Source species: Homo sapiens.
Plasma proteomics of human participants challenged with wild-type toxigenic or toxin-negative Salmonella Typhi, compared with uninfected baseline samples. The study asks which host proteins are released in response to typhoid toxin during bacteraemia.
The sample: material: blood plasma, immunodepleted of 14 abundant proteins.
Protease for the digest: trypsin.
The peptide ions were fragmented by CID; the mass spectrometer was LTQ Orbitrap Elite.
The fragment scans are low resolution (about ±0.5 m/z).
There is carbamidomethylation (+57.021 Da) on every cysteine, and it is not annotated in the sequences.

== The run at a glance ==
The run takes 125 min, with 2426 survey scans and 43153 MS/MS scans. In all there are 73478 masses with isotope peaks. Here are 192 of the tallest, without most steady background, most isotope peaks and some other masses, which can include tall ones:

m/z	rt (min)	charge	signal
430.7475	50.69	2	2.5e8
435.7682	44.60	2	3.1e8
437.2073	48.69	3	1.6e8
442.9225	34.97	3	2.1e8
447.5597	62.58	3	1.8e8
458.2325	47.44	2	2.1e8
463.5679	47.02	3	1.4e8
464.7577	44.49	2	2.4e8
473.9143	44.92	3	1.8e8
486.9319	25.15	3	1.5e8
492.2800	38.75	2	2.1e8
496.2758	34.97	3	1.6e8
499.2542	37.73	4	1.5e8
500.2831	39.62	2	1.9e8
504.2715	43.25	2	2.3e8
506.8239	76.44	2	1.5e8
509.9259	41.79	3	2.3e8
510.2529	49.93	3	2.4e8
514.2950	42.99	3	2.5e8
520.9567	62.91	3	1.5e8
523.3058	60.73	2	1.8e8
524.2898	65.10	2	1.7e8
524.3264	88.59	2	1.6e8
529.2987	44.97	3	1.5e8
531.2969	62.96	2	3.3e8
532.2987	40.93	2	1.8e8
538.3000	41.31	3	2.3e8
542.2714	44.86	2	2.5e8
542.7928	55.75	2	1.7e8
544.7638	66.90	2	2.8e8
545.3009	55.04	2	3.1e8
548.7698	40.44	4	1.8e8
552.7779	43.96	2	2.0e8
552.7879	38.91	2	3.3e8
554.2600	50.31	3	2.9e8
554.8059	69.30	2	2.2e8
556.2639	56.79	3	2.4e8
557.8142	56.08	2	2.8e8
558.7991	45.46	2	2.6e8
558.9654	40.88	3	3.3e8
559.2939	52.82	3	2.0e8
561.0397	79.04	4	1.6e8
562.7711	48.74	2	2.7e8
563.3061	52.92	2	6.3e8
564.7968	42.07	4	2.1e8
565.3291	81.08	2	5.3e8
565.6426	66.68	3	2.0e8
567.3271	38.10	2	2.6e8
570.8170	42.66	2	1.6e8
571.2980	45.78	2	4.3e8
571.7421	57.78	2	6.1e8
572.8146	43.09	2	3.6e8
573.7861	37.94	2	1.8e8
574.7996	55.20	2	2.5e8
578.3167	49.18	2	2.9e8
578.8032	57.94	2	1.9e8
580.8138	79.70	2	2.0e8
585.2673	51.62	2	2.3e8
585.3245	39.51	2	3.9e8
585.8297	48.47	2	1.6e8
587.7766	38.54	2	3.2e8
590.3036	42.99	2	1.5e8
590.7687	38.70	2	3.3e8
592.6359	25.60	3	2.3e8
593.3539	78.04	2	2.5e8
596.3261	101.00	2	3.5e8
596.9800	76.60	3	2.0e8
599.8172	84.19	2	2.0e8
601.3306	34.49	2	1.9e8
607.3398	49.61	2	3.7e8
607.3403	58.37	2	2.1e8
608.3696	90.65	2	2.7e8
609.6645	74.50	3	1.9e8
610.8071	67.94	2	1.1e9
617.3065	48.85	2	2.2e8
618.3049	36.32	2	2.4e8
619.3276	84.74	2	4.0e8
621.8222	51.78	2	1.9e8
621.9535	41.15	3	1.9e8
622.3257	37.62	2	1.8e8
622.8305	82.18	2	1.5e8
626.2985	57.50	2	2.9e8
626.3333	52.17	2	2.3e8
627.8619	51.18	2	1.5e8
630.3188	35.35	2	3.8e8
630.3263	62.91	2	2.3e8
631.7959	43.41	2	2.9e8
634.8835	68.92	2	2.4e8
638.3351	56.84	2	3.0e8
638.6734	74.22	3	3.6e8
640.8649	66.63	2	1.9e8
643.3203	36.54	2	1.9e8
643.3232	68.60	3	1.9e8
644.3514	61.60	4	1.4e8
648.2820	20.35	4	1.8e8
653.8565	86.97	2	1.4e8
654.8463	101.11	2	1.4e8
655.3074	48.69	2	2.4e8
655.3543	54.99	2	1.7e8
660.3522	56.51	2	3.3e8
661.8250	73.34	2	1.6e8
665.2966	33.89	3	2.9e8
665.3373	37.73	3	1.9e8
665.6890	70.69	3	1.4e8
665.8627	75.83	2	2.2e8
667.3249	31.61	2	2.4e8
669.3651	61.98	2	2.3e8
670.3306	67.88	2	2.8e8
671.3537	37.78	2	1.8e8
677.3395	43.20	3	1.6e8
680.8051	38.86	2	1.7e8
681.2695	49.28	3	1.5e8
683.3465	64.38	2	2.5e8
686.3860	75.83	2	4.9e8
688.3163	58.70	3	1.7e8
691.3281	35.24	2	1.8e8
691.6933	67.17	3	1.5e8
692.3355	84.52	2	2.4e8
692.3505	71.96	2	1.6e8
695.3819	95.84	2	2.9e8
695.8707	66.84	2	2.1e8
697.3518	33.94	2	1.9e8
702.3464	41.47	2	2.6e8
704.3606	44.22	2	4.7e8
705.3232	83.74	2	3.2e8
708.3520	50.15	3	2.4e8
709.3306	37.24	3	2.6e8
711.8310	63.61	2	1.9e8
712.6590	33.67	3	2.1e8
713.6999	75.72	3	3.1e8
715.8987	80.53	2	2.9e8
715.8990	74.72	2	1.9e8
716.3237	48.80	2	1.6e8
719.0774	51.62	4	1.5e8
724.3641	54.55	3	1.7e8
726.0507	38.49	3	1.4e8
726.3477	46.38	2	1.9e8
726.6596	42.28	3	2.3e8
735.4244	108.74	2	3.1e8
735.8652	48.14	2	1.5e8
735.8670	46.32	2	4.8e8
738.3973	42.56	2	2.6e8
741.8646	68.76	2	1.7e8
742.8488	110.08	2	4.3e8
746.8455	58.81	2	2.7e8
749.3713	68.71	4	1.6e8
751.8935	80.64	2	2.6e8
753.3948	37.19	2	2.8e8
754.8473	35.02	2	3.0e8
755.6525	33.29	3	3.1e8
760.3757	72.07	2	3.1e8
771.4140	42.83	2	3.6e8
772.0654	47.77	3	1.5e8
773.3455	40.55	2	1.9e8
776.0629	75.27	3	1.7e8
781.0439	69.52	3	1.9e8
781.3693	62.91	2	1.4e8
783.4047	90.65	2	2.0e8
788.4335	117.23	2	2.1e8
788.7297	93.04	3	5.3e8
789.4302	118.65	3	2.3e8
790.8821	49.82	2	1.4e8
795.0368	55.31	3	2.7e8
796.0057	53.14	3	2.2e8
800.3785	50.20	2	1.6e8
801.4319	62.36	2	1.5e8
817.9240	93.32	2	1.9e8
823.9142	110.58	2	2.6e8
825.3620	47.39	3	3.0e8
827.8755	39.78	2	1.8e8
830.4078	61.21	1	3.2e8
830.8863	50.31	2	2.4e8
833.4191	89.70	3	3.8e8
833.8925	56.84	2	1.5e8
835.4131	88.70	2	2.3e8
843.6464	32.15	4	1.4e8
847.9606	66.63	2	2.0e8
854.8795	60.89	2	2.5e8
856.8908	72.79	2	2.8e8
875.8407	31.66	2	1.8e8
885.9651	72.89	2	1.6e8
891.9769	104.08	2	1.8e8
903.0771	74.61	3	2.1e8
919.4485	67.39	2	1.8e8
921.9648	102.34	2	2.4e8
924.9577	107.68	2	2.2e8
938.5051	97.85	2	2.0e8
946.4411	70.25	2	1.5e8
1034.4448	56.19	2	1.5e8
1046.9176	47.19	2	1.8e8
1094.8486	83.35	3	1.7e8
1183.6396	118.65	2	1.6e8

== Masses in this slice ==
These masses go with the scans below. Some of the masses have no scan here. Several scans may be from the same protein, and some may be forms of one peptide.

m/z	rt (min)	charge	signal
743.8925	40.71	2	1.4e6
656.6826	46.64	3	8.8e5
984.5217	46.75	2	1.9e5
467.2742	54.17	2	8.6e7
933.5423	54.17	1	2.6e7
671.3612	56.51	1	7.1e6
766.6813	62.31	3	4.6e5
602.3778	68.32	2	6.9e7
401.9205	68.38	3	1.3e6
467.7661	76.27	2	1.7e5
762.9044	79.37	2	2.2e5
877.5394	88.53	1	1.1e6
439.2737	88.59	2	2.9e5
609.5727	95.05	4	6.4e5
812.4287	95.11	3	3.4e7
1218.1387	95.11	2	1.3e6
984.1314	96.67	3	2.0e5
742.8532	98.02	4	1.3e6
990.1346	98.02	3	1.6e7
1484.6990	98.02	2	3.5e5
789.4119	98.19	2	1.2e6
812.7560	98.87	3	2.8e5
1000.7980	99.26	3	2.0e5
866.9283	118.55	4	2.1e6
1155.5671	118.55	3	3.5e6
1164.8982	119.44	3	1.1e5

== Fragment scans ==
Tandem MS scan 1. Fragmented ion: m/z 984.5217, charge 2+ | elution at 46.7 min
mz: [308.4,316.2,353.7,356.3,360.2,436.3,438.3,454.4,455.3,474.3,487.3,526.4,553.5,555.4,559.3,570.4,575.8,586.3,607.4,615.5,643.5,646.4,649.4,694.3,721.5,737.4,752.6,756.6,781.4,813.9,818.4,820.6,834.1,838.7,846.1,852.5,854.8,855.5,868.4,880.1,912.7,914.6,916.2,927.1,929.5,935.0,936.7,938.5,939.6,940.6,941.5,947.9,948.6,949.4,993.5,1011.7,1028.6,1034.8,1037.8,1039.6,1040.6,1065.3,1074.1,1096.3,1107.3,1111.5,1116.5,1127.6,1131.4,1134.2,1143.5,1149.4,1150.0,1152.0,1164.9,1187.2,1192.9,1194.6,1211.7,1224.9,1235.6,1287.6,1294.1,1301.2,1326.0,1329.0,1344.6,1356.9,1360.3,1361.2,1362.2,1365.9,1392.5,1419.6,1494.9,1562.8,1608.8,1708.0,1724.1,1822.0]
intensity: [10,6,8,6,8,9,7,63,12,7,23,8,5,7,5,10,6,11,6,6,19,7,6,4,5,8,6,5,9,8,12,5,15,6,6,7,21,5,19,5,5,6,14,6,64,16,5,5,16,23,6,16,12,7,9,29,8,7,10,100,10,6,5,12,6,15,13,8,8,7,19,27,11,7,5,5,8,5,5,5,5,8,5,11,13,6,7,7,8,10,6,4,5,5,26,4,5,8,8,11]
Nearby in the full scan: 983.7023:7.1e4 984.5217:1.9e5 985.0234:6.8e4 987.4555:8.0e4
Peptide: ATQWRPSLVPASAENVNK
Est. probability: 99%
Protein: Inter-alpha-trypsin inhibitor heavy chain H4 (ITIH4, Q14624)
Fragment ions: 1039.6: b(9)+, 929.5: y(9)+, 1011.7: a(9)+ or y(10)-NH3+, 1494.9: b(14)+, 487.3: b(4)+, 940.6: b(8)+, 854.8: b(16)++, 643.5: b(5)+, 1326.0: y(13)+, 1822.0: b(17)+, 1040.6: b(9)+ M+1, 1708.0: b(16)+, 1028.6: y(10)+, 360.2: y(3)+, 474.3: y(4)+, 615.5: a(5)+, 941.5: b(8)+ M+1, 1608.8: b(15)+, 1211.7: y(12)-NH3+, 1365.9: b(13)+

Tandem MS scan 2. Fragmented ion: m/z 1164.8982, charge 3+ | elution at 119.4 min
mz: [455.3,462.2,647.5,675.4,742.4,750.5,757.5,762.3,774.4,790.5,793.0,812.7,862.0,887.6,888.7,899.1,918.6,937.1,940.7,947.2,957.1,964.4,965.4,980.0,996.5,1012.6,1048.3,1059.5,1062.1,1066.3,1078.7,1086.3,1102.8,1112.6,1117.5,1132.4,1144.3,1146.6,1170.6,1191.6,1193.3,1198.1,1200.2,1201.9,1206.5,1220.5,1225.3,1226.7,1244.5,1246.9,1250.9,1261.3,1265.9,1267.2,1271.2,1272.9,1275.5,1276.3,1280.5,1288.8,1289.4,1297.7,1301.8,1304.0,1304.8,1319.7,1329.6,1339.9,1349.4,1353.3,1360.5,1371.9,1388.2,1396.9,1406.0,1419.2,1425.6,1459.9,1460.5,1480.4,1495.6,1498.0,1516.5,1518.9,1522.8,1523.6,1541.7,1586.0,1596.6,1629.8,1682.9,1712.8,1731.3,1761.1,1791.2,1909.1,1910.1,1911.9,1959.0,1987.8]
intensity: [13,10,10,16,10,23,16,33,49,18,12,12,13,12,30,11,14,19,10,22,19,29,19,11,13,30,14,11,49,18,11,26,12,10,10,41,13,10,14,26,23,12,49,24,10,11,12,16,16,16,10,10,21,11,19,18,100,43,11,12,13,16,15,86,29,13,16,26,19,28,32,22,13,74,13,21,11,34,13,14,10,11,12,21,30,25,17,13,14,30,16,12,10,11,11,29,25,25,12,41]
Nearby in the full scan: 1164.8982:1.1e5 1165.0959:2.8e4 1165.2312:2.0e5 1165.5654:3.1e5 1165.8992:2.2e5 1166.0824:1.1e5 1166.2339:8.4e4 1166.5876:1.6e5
Peptide: [Formyl]-SFAAGIQALGGTNINDAMLMAVQLLDSSNQEER
Est. probability: 40%
Protein: Inter-alpha-trypsin inhibitor heavy chain H4 (ITIH4, Q14624), if the peptide is right
Fragment ions: 1275.5: y(23)++, 1304.0: y(24)++, 774.4: b(8)+, 1459.9: y(27)++, 762.3: y(6)+, 1360.5: y(25)++, 1629.8: b(17)+, 964.4: y(8)+, 965.4: y(8)+ M+1, 675.4: y(5)+, 1246.9: y(22)++, 1329.6: b(14)+, 1516.5: y(28)++, 887.6: b(9)+, 1425.6: b(15)-H2O+, 1059.5: y(9)-H2O+, 462.2: b(5)+

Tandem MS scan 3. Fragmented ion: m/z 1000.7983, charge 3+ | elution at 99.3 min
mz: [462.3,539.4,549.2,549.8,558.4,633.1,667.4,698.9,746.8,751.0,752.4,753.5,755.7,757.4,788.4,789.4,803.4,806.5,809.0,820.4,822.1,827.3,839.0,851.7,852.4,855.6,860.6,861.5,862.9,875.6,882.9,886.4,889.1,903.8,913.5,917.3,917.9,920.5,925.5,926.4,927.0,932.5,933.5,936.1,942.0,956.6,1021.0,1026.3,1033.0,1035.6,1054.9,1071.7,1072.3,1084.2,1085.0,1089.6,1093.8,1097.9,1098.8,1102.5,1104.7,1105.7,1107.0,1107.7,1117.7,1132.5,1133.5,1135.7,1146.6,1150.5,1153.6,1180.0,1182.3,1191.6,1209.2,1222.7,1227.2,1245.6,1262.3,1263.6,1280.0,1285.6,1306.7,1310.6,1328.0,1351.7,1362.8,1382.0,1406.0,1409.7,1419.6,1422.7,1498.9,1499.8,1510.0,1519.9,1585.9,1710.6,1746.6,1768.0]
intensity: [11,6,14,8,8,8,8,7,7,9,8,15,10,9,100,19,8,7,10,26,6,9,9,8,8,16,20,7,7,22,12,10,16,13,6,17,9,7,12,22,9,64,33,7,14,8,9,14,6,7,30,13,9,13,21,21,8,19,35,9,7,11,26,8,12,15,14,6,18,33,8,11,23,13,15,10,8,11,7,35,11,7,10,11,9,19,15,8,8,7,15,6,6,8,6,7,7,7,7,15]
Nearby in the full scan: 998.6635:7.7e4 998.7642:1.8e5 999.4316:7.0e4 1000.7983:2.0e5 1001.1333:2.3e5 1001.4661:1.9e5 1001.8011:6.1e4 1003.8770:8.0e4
Peptide: FSSHVGGTLGQFYQEVLW[Dioxidation]GSPAASDDGR
Est. probability: 90%
Protein: Inter-alpha-trypsin inhibitor heavy chain H4 (ITIH4, Q14624)
Fragment ions: 788.4: y(8)+, 932.5: y(10)+, 1263.6: y(12)+, 933.5: y(10)+ M+1, 1150.5: y(11)+, 1107.0: b(20)++, 1182.3: b(22)-H2O++, 875.6: y(9)+, 860.6: b(16)-H2O++, 789.4: y(8)+ M+1, 1146.6: b(21)-H2O++, 1026.3: b(18)-H2O++, 549.2: y(5)+, 1071.7: b(11)+, 925.5: b(10)-H2O+, 1245.6: y(12)-H2O+, 462.3: y(4)+, 1105.7: y(20)-H2O++, 886.4: b(9)+, 755.7: b(14)++, 956.6: y(17)-H2O++, 558.4: b(5)+

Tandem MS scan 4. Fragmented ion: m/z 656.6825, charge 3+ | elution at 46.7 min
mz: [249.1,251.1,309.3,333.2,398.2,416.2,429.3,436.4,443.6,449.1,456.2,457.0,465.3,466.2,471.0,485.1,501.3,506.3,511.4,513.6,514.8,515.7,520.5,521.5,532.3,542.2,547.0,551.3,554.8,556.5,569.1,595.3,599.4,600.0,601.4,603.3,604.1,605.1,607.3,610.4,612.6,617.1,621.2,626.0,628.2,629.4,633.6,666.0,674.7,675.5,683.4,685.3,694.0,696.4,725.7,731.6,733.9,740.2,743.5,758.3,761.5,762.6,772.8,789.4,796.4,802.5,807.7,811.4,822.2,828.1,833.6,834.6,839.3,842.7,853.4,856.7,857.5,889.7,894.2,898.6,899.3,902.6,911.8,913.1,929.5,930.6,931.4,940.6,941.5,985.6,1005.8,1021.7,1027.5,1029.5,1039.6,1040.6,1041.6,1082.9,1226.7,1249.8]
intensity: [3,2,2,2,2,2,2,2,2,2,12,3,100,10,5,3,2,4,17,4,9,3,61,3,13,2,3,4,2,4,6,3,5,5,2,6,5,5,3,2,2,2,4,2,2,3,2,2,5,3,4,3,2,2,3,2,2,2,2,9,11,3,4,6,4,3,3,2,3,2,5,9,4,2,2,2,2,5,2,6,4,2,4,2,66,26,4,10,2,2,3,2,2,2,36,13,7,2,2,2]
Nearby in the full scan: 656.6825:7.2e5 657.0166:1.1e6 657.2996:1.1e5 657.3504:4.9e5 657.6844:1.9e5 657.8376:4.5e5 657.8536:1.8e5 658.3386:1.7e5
Same neutral mass as scan 1, in a different charge state and at about the same time. The peaks in common include scan 1's b(8)+, b(9)+ and y(9)+.
Peptide: ATQWRPSLVPASAENVNK
Est. probability: 99%
Protein: Inter-alpha-trypsin inhibitor heavy chain H4 (ITIH4, Q14624)
Fragment ions: 465.3: y(9)++, 929.5: y(9)+, 520.5: b(9)++, 1039.6: b(9)+, 930.6: y(9)+ M+1, 511.4: b(9)-H2O++, 1040.6: b(9)+ M+1, 761.5: y(7)+, 940.6: b(8)+, 834.6: y(15)++, 514.8: y(10)++, 603.3: y(5)+, 898.6: y(16)++, 683.4: b(13)++, 762.6: y(7)+ M+1, 1021.7: b(9)-H2O+, 941.5: b(8)+ M+1

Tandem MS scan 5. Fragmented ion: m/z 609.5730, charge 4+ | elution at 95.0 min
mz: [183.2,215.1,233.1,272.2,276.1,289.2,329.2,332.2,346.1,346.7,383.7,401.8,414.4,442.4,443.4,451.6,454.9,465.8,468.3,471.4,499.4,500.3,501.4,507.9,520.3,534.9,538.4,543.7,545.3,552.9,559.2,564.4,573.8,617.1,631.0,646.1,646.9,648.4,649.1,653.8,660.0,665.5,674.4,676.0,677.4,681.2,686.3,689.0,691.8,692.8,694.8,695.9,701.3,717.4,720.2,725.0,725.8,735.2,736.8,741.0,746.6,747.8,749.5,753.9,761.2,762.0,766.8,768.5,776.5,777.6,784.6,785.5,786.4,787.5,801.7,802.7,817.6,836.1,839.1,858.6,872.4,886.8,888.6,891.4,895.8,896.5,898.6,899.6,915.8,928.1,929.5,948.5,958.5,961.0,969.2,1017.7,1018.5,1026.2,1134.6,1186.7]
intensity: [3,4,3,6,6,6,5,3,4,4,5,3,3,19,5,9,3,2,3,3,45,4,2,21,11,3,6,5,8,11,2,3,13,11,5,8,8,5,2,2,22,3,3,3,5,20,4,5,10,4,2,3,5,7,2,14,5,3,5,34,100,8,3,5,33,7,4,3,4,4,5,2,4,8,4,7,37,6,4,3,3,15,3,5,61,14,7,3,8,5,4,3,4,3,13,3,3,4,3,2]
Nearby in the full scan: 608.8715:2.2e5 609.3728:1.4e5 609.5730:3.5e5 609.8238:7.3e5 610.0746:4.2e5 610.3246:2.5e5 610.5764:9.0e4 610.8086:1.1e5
Peptide: VVFLNTQLCQFRPDAFGGLPR
Est. probability: 99%
Protein: Carboxypeptidase N subunit 2 (CPN2, P22792)
Fragment ions: 746.6: y(19)+++, 895.8: b(15)++, 499.4: y(5)+, 817.6: y(14)++, 761.2: y(13)++, 660.0: y(17)+++, 507.9: y(13)+++, 681.2: y(12)++, 442.4: y(4)+, 886.8: b(15)-H2O++, 969.2: b(16)++, 617.1: y(11)++, 691.8: y(18)-H2O+++ or y(18)-NH3+++, 272.2: y(2)+, 443.4: y(4)+ M+1, 500.3: y(5)+ M+1, 929.5: y(9)+, 674.4: b(6)+

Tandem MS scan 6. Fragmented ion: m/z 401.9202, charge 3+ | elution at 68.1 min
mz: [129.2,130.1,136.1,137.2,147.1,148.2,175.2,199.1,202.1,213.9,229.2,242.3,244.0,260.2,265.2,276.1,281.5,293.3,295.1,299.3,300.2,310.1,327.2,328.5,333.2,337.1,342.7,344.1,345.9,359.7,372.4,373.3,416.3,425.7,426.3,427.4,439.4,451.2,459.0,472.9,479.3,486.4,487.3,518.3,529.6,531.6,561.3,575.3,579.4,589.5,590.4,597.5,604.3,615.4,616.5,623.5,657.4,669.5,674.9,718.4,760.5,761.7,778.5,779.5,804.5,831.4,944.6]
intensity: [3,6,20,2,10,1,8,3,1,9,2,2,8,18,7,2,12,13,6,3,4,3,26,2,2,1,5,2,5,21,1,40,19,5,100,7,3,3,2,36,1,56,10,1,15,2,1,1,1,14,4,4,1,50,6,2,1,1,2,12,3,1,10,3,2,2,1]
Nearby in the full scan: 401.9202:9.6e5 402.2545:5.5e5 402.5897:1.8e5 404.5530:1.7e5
Peptide: RLGVYELLLK
Est. probability: 99%
Protein: Inter-alpha-trypsin inhibitor heavy chain H4 (ITIH4, Q14624)
Fragment ions: 426.3: b(4)+, 486.4: y(4)+, 615.4: y(5)+, 373.3: y(3)+, 472.9: b(8)++, 327.2: b(3)+, 359.7: b(6)++, 136.1: Y immonium, 416.3: b(7)++, 260.2: y(2)+, 529.6: b(9)++, 589.5: b(5)+, 718.4: b(6)+, 778.5: y(6)+, 487.3: y(4)+ M+1, 147.1: y(1)+, 213.9: b(4)++, 427.4: b(4)+ M+1, 130.1: y(1)-NH3+, 295.1: b(5)++, 616.5: y(5)+ M+1, 590.4: b(5)+ M+1, 779.5: y(6)+ M+1, 310.1: b(3)-NH3+, 439.4: y(7)++, 831.4: b(7)+

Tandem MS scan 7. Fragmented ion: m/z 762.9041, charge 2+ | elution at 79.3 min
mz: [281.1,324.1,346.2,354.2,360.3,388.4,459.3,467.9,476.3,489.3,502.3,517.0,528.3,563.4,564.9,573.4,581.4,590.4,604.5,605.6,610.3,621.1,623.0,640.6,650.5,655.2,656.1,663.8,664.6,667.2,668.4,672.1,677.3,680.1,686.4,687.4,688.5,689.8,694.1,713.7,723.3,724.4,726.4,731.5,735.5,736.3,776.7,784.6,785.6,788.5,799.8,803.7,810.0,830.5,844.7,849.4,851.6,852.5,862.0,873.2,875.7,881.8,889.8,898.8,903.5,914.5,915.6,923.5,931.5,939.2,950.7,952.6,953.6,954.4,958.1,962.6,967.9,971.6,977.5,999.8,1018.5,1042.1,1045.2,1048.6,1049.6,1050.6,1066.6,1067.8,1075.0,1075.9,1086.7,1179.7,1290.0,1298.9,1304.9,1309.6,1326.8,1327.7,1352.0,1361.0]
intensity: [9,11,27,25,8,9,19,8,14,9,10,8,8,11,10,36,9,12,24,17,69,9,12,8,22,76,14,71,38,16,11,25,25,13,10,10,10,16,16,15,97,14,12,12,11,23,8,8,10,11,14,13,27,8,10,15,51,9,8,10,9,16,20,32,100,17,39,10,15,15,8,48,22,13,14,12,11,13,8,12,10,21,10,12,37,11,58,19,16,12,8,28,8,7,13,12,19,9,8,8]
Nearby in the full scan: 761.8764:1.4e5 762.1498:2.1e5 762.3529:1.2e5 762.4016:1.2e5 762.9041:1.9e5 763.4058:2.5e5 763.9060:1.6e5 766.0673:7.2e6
Peptide: VVFLNTQLCQFR
Est. probability: 99%
Protein: Carboxypeptidase N subunit 2 (CPN2, P22792)
Fragment ions: 723.3: y(5)+, 663.8: y(10)++, 610.3: y(4)+, 1066.6: y(8)+, 851.6: y(6)+, 952.6: y(7)+, 915.6: b(8)+, 1049.6: y(8)-NH3+, 573.4: b(5)+, 1179.7: y(9)+, 346.2: b(3)+, 953.6: y(7)+ M+1, 1067.8: y(8)+ M+1, 1326.8: y(10)+, 459.3: b(4)+, 724.4: y(5)+ M+1, 1048.6: y(8)-H2O+, 590.4: y(9)++, 1050.6: y(8)-NH3+ M+1, 852.5: y(6)+ M+1, 1327.7: y(10)+ M+1, 467.9: y(7)-H2O++, 784.6: b(7)-H2O+

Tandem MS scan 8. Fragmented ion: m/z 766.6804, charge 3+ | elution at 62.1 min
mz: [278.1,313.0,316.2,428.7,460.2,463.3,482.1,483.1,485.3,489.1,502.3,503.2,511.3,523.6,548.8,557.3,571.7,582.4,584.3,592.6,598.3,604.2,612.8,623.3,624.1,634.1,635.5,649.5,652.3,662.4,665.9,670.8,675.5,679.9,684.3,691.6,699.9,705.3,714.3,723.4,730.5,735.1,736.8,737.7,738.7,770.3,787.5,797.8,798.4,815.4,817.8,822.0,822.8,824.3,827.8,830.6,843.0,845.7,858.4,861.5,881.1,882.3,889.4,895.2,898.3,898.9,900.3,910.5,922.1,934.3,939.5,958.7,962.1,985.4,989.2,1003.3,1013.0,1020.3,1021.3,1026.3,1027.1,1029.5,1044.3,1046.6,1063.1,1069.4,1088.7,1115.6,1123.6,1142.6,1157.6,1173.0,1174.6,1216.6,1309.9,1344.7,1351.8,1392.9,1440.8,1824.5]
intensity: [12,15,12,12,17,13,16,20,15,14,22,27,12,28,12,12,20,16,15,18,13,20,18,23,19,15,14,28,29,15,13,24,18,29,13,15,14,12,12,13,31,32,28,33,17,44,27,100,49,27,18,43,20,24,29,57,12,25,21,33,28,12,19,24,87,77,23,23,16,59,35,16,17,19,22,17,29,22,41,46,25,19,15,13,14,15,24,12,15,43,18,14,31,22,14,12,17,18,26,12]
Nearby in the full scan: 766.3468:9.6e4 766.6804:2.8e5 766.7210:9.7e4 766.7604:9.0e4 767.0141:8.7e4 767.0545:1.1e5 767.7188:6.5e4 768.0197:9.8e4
Peptide: THNSEVEEDDMDKHQQKAR with an M+1 precursor
Est. probability: 60%
Protein: Protein jagged-1 (JAG1, P78504), if the peptide is right
Fragment ions: 898.3: b(15)++, 1026.3: b(17)++, 815.4: y(13)++, 502.3: y(4)+, 889.4: b(15)-H2O++, 485.3: y(4)-NH3+, 635.5: b(11)-H2O++

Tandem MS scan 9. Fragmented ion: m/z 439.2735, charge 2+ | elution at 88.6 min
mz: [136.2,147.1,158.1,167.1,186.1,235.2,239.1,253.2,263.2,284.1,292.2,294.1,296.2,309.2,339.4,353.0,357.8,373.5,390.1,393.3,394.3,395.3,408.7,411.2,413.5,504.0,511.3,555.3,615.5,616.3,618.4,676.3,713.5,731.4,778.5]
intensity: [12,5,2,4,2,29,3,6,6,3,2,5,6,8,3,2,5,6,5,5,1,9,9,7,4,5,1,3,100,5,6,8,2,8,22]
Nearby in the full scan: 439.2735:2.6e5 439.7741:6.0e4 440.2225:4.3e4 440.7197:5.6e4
Relative to scan 6, the neutral mass is about 326.21 Da lighter. Recurring here: scan 6's y(1)+, y(3)+, y(5)+ and y(6)+. Shifted by that mass: scan 6's b(5)+ to 263.2 (b(2)+ here).
Peptide: VYELLLK
Est. probability: 98%
Protein: Inter-alpha-trypsin inhibitor heavy chain H4 (ITIH4, Q14624)
Fragment ions: 615.5: y(5)+, 235.2: a(2)+, 778.5: y(6)+, 136.2: Y immonium, 731.4: b(6)+, 263.2: b(2)+, 618.4: b(5)+, 373.5: y(3)+, 147.1: y(1)+, 713.5: b(6)-H2O+

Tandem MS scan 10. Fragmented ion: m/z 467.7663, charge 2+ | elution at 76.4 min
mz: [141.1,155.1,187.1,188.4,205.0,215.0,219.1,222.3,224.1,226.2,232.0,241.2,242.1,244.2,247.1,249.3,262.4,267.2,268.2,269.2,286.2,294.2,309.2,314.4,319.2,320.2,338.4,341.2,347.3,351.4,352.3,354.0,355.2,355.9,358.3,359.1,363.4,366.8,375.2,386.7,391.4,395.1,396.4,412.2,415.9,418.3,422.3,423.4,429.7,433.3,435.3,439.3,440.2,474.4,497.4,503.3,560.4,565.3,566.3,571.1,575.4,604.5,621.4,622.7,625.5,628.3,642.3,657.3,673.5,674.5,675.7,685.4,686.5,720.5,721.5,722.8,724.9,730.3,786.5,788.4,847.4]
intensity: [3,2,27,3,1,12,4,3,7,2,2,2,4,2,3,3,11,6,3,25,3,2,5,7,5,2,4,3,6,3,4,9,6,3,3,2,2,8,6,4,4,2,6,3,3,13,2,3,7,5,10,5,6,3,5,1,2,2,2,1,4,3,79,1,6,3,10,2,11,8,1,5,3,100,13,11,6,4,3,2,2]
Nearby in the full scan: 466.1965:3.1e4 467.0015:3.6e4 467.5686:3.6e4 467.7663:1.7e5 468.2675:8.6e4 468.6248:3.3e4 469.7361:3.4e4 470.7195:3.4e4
Peptide: N[Deamidated]VVFVIDK
Est. probability: 98%
Protein: Inter-alpha-trypsin inhibitor heavy chain H4 (ITIH4, Q14624)
Fragment ions: 720.5: y(6)+, 621.4: y(5)+, 187.1: a(2)+, 721.5: y(6)+ M+1, 215.0: b(2)+, 673.5: b(6)+, 262.4: y(2)+, 314.4: b(3)+, 375.2: y(3)+, 286.2: a(3)+, 474.4: y(4)+, 358.3: y(3)-NH3+, 244.2: y(2)-H2O+

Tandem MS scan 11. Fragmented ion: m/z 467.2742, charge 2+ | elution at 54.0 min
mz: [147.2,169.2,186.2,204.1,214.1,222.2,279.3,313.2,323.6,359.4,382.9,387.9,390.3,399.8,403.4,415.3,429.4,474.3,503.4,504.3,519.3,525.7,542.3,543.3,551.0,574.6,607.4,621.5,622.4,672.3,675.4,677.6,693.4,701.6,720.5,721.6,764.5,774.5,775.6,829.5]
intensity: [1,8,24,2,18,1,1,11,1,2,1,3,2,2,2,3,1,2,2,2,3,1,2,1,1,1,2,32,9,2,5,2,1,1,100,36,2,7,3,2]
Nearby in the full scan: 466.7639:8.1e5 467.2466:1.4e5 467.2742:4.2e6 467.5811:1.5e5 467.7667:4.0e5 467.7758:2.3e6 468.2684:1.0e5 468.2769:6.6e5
Peptide: NVVFVIDK
Est. probability: 99%
Protein: Inter-alpha-trypsin inhibitor heavy chain H4 (ITIH4, Q14624)
Fragment ions: 720.5: y(6)+, 721.6: y(6)+ M+1, 621.5: y(5)+, 186.2: a(2)+, 214.1: b(2)+, 313.2: b(3)+, 622.4: y(5)+ M+1, 542.3: b(5)-NH3+, 672.3: b(6)+, 543.3: b(5)-NH3+ M+1

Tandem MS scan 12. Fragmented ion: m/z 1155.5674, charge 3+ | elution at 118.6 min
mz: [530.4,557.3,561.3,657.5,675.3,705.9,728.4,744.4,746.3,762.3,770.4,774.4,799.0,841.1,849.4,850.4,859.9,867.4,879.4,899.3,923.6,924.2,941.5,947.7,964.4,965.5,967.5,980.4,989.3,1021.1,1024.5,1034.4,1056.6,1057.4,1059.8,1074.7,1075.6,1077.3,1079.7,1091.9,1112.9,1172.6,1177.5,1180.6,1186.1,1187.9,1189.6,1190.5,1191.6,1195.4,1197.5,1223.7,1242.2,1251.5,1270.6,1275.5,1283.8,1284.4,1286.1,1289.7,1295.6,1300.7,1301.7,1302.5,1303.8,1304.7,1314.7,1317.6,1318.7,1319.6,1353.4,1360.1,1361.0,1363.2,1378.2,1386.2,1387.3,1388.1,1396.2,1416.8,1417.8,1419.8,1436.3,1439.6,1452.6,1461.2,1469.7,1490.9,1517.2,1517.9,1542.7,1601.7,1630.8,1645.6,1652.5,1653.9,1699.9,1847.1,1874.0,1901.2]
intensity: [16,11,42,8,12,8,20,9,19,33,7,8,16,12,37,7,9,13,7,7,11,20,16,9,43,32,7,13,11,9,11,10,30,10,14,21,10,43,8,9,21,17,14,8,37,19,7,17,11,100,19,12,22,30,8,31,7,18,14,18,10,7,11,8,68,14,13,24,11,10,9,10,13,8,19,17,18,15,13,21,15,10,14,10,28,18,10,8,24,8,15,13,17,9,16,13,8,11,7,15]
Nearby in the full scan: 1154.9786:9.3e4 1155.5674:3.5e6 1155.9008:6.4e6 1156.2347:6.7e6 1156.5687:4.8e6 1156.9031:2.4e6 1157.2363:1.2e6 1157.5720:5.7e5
Peptide: SFAAGIQALGGTNINDAMLMAVQLLDSSNQEER
Est. probability: 99%
Protein: Inter-alpha-trypsin inhibitor heavy chain H4 (ITIH4, Q14624)
Fragment ions: 1303.8: y(24)++, 964.4: y(8)+, 1077.3: y(9)+, 561.3: y(4)+, 849.4: y(7)+, 762.3: y(6)+, 965.5: y(8)+ M+1, 1275.5: y(23)++, 1056.6: b(12)-H2O+, 1251.5: b(25)++, 1517.2: b(30)++, 1242.2: b(25)-H2O++, 728.4: b(8)-H2O+, 1190.5: y(10)+, 1172.6: y(10)-H2O+, 867.4: b(18)++ or y(15)++, 675.3: y(5)+, 1024.5: b(21)++, 1301.7: b(14)+, 1191.6: y(10)+ M+1, 923.6: b(19)++ or y(16)-H2O++, 1360.1: y(25)++, 1057.4: b(12)-H2O+ M+1, 1302.5: b(14)+ M+1, 850.4: y(7)+ M+1, 1283.8: b(14)-H2O+

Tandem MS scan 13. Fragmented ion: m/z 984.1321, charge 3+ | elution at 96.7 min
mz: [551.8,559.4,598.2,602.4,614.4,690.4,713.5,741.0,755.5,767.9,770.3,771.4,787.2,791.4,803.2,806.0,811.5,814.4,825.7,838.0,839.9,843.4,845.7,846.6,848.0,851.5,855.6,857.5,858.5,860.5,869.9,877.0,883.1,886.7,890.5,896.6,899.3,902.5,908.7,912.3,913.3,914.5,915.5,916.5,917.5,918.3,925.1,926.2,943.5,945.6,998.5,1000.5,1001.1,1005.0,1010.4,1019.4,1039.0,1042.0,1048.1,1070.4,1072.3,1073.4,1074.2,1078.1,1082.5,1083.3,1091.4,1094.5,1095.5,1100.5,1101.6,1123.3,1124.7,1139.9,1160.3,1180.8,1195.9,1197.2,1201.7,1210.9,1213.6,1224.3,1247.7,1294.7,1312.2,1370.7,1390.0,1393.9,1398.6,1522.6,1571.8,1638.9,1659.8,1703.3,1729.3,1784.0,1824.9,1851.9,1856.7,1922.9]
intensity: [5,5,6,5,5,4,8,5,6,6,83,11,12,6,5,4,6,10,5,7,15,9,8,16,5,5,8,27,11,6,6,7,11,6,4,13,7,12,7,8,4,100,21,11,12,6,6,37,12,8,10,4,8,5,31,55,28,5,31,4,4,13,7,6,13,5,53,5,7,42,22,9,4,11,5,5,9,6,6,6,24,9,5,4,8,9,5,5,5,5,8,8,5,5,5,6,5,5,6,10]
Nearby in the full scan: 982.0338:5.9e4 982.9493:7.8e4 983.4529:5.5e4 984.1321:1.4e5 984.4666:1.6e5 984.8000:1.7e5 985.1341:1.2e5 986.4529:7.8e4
Peptide: FSSHVGGTLGQFYQEVLWGSPAASDD[Dehydrated]GR
Est. probability: 15%
Competing matches: FSSHVGGTLGQFYQEVLWGSPAASD[Dehydrated]DGR 15%; FSSHVGGTLGQFYQEVLWGSPAAS[Dehydrated]DDGR 5%
The fragments leave the site open.
Protein: Inter-alpha-trypsin inhibitor heavy chain H4 (ITIH4, Q14624), if the peptide is right
Fragment ions (top candidate): 914.5: y(10)+, 770.3: y(8)+, 1019.4: b(18)++, 1091.4: b(20)++, 1100.5: y(11)+, 926.2: b(17)++, 1010.4: b(18)-H2O++, 857.5: y(9)+, 1213.6: y(12)+, 1101.6: y(11)+ M+1, 915.5: y(10)+ M+1, 896.6: y(10)-H2O+, 943.5: b(10)+, 858.5: y(9)+ M+1, 1139.9: b(21)++, 771.4: y(8)+ M+1, 1638.9: b(15)+, 1210.9: b(23)++, 1197.2: y(23)++, 886.7: b(9)+, 602.4: y(6)+, 1294.7: y(13)-H2O+

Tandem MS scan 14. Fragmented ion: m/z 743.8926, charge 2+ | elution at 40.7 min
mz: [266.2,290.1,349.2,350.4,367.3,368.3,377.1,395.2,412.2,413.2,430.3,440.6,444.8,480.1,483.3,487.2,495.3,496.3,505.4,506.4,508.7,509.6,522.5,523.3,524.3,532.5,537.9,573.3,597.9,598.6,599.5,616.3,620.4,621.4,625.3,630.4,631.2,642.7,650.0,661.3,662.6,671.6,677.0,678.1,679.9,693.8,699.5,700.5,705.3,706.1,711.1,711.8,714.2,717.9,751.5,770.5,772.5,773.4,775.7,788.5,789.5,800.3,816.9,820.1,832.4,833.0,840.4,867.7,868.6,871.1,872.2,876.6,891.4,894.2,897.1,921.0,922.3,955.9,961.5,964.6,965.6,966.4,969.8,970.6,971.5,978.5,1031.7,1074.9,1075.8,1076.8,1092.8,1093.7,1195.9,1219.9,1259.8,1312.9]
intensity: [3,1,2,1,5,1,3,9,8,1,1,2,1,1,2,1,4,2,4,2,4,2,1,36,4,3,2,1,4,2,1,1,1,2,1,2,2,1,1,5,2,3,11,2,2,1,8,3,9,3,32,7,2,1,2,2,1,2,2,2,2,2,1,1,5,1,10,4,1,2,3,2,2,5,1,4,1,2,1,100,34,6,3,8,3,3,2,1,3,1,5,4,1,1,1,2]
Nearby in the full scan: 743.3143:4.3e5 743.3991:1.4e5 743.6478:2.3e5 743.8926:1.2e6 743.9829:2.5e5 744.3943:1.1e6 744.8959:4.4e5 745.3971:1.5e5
Peptide: [Formyl]-QTHQPPAPNSLIR
Est. probability: 80%
Competing matches: QT[Formyl]HQPPAPNSLIR 5%
The fragments leave the site open.
Protein: Complement C1q subcomponent subunit C (C1QC, P02747)
Fragment ions (top candidate): 964.6: y(9)+, 523.3: b(4)+, 965.6: y(9)+ M+1, 395.2: b(3)+, 699.5: y(6)+, 1092.8: y(10)+, 367.3: a(3)+, 867.7: y(8)+, 524.3: b(4)+ M+1, 505.4: b(4)-H2O+, 495.3: a(4)+, 1093.7: y(10)+ M+1, 788.5: b(7)+, 868.6: y(8)+ M+1

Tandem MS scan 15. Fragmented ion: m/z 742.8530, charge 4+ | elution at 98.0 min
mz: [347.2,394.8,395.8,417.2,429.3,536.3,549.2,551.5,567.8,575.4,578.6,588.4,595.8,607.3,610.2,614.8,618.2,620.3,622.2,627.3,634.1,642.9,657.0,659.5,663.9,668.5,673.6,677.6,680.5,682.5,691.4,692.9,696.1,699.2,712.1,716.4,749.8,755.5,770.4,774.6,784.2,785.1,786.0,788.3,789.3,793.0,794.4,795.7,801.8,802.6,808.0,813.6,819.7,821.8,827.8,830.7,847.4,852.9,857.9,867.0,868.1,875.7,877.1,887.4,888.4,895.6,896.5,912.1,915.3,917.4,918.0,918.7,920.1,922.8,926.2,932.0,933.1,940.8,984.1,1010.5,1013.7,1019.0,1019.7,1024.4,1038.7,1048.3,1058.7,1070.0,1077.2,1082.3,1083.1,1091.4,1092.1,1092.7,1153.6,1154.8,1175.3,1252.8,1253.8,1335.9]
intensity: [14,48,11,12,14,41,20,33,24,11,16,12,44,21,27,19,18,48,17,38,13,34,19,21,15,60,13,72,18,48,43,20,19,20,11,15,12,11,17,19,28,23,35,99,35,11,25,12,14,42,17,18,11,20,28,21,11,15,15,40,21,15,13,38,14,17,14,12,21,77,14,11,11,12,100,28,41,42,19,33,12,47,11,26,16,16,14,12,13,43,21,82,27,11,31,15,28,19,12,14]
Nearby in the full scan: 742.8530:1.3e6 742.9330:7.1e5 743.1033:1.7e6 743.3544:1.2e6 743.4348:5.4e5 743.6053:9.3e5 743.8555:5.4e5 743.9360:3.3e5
Against scan 3, the neutral mass is about 31.99 Da lighter. Shared peaks include that scan's y(5)+ and y(8)+. Shifted by that mass, divided by the ion's charge: that scan's b(20)++ to 1091.4.
Peptide: FSSHVGGTLGQFYQEVLWGSPAASDDGR
Est. probability: 99%
Protein: Inter-alpha-trypsin inhibitor heavy chain H4 (ITIH4, Q14624)
Fragment ions: 926.2: b(17)++, 788.3: y(8)+, 1091.4: b(20)++, 394.8: y(8)++, 620.3: y(6)+, 1019.0: b(18)++, 691.4: y(7)+, 536.3: b(11)++, 789.3: y(8)+ M+1, 1175.3: b(22)++, 794.4: y(15)++, 549.2: y(5)+, 770.4: y(8)-H2O+, 347.2: y(3)+, 1013.7: y(18)++, 755.5: b(14)++ or b(8)-H2O+

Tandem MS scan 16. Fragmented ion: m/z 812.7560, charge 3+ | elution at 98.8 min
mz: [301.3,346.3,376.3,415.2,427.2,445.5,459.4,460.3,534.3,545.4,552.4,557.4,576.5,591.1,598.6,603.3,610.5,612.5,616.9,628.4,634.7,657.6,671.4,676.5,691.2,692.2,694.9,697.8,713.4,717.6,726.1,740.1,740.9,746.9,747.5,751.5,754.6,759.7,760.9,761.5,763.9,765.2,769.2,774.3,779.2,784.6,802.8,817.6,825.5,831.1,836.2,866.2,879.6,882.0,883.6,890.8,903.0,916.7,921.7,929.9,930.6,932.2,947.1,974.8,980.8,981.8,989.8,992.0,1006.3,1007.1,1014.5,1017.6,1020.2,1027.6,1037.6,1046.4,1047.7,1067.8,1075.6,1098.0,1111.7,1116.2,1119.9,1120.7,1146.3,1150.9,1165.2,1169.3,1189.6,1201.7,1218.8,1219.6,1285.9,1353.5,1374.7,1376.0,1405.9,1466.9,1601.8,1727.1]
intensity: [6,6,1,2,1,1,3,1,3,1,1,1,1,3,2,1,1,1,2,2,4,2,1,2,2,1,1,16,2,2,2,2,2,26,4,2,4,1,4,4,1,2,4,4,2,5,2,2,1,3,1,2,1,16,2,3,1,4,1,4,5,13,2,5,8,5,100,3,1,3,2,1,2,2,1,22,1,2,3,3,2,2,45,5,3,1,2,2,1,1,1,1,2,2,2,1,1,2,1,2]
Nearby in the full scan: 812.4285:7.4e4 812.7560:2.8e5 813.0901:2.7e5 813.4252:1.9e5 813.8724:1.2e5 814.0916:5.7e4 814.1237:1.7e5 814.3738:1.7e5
Relative to scan 7, the neutral mass is about 911.45 Da heavier. The peaks in common include scan 7's b(3)+ and b(4)+. Shifted by that mass, divided by the ion's charge: scan 7's y(9)++ to 1046.4 (y(18)++ here), y(10)++ to 1119.9 (y(19)++ here).
Peptide: VVFLNTQ[Deamidated]LCQFRPDAFGGLPR
Est. probability: 50%
Competing matches: VVFLN[Deamidated]TQLCQFRPDAFGGLPR 25%; VVFLNTQLCQ[Deamidated]FRPDAFGGLPR 20%
The fragments leave the site open.
Protein: Carboxypeptidase N subunit 2 (CPN2, P22792)
Fragment ions (top candidate): 989.8: y(17)++, 1119.9: y(19)++, 746.9: y(19)+++, 1046.4: y(18)++, 882.0: y(15)++, 697.8: y(18)+++, 932.2: y(16)++, 980.8: y(17)-H2O++, 346.3: b(3)+, 760.9: y(13)++, 754.6: b(12)++, 916.7: b(8)+, 459.4: b(4)+, 1169.3: y(20)++, 460.3: b(4)+ M+1

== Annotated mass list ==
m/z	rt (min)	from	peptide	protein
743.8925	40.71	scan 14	[Formyl]-QTHQPPAPNSLIR (site uncertain)	C1QC
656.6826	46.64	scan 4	ATQWRPSLVPASAENVNK	ITIH4
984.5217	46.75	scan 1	ATQWRPSLVPASAENVNK	ITIH4
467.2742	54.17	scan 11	NVVFVIDK	ITIH4
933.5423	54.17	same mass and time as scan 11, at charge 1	NVVFVIDK	ITIH4
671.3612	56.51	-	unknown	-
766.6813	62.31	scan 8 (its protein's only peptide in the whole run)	THNSEVEEDDMDKHQQKAR with an M+1 precursor (uncertain)	JAG1, if the peptide is right (rests on one peptide)
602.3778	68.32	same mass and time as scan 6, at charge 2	RLGVYELLLK	ITIH4
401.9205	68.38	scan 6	RLGVYELLLK	ITIH4
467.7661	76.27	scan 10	N[Deamidated]VVFVIDK	ITIH4
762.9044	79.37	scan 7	VVFLNTQLCQFR	CPN2
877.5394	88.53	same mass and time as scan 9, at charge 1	VYELLLK	ITIH4
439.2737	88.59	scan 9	VYELLLK	ITIH4
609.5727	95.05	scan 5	VVFLNTQLCQFRPDAFGGLPR	CPN2
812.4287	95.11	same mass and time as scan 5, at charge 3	VVFLNTQLCQFRPDAFGGLPR	CPN2
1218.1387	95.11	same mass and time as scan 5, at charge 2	VVFLNTQLCQFRPDAFGGLPR	CPN2
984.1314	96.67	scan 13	FSSHVGGTLGQFYQEVLWGSPAASDD[Dehydrated]GR (only a guess)	ITIH4, if the peptide is right
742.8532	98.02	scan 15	FSSHVGGTLGQFYQEVLWGSPAASDDGR	ITIH4
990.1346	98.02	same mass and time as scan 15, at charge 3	FSSHVGGTLGQFYQEVLWGSPAASDDGR	ITIH4
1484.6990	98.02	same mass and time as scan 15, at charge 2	FSSHVGGTLGQFYQEVLWGSPAASDDGR	ITIH4
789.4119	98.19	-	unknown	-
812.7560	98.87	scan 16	VVFLNTQ[Deamidated]LCQFRPDAFGGLPR (site uncertain)	CPN2
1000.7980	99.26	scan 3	FSSHVGGTLGQFYQEVLW[Dioxidation]GSPAASDDGR	ITIH4
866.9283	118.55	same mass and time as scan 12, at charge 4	SFAAGIQALGGTNINDAMLMAVQLLDSSNQEER	ITIH4
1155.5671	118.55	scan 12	SFAAGIQALGGTNINDAMLMAVQLLDSSNQEER	ITIH4
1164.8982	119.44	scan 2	[Formyl]-SFAAGIQALGGTNINDAMLMAVQLLDSSNQEER (only a guess)	ITIH4, if the peptide is right

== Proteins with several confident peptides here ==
- Scans 1, 3, 4, 6, 9, 10, 11, 12 and 15: 6 peptides of Inter-alpha-trypsin inhibitor heavy chain H4 (ITIH4, Q14624). These scans cover residues 153-162, 274-281, 319-336, 339-371 and 867-894 of its 930 residues. Scans 2 and 13 may belong here too.
- Scans 5, 7 and 16: 2 peptides of Carboxypeptidase N subunit 2 (CPN2, P22792). These scans cover residues 78-98 of its 545 residues.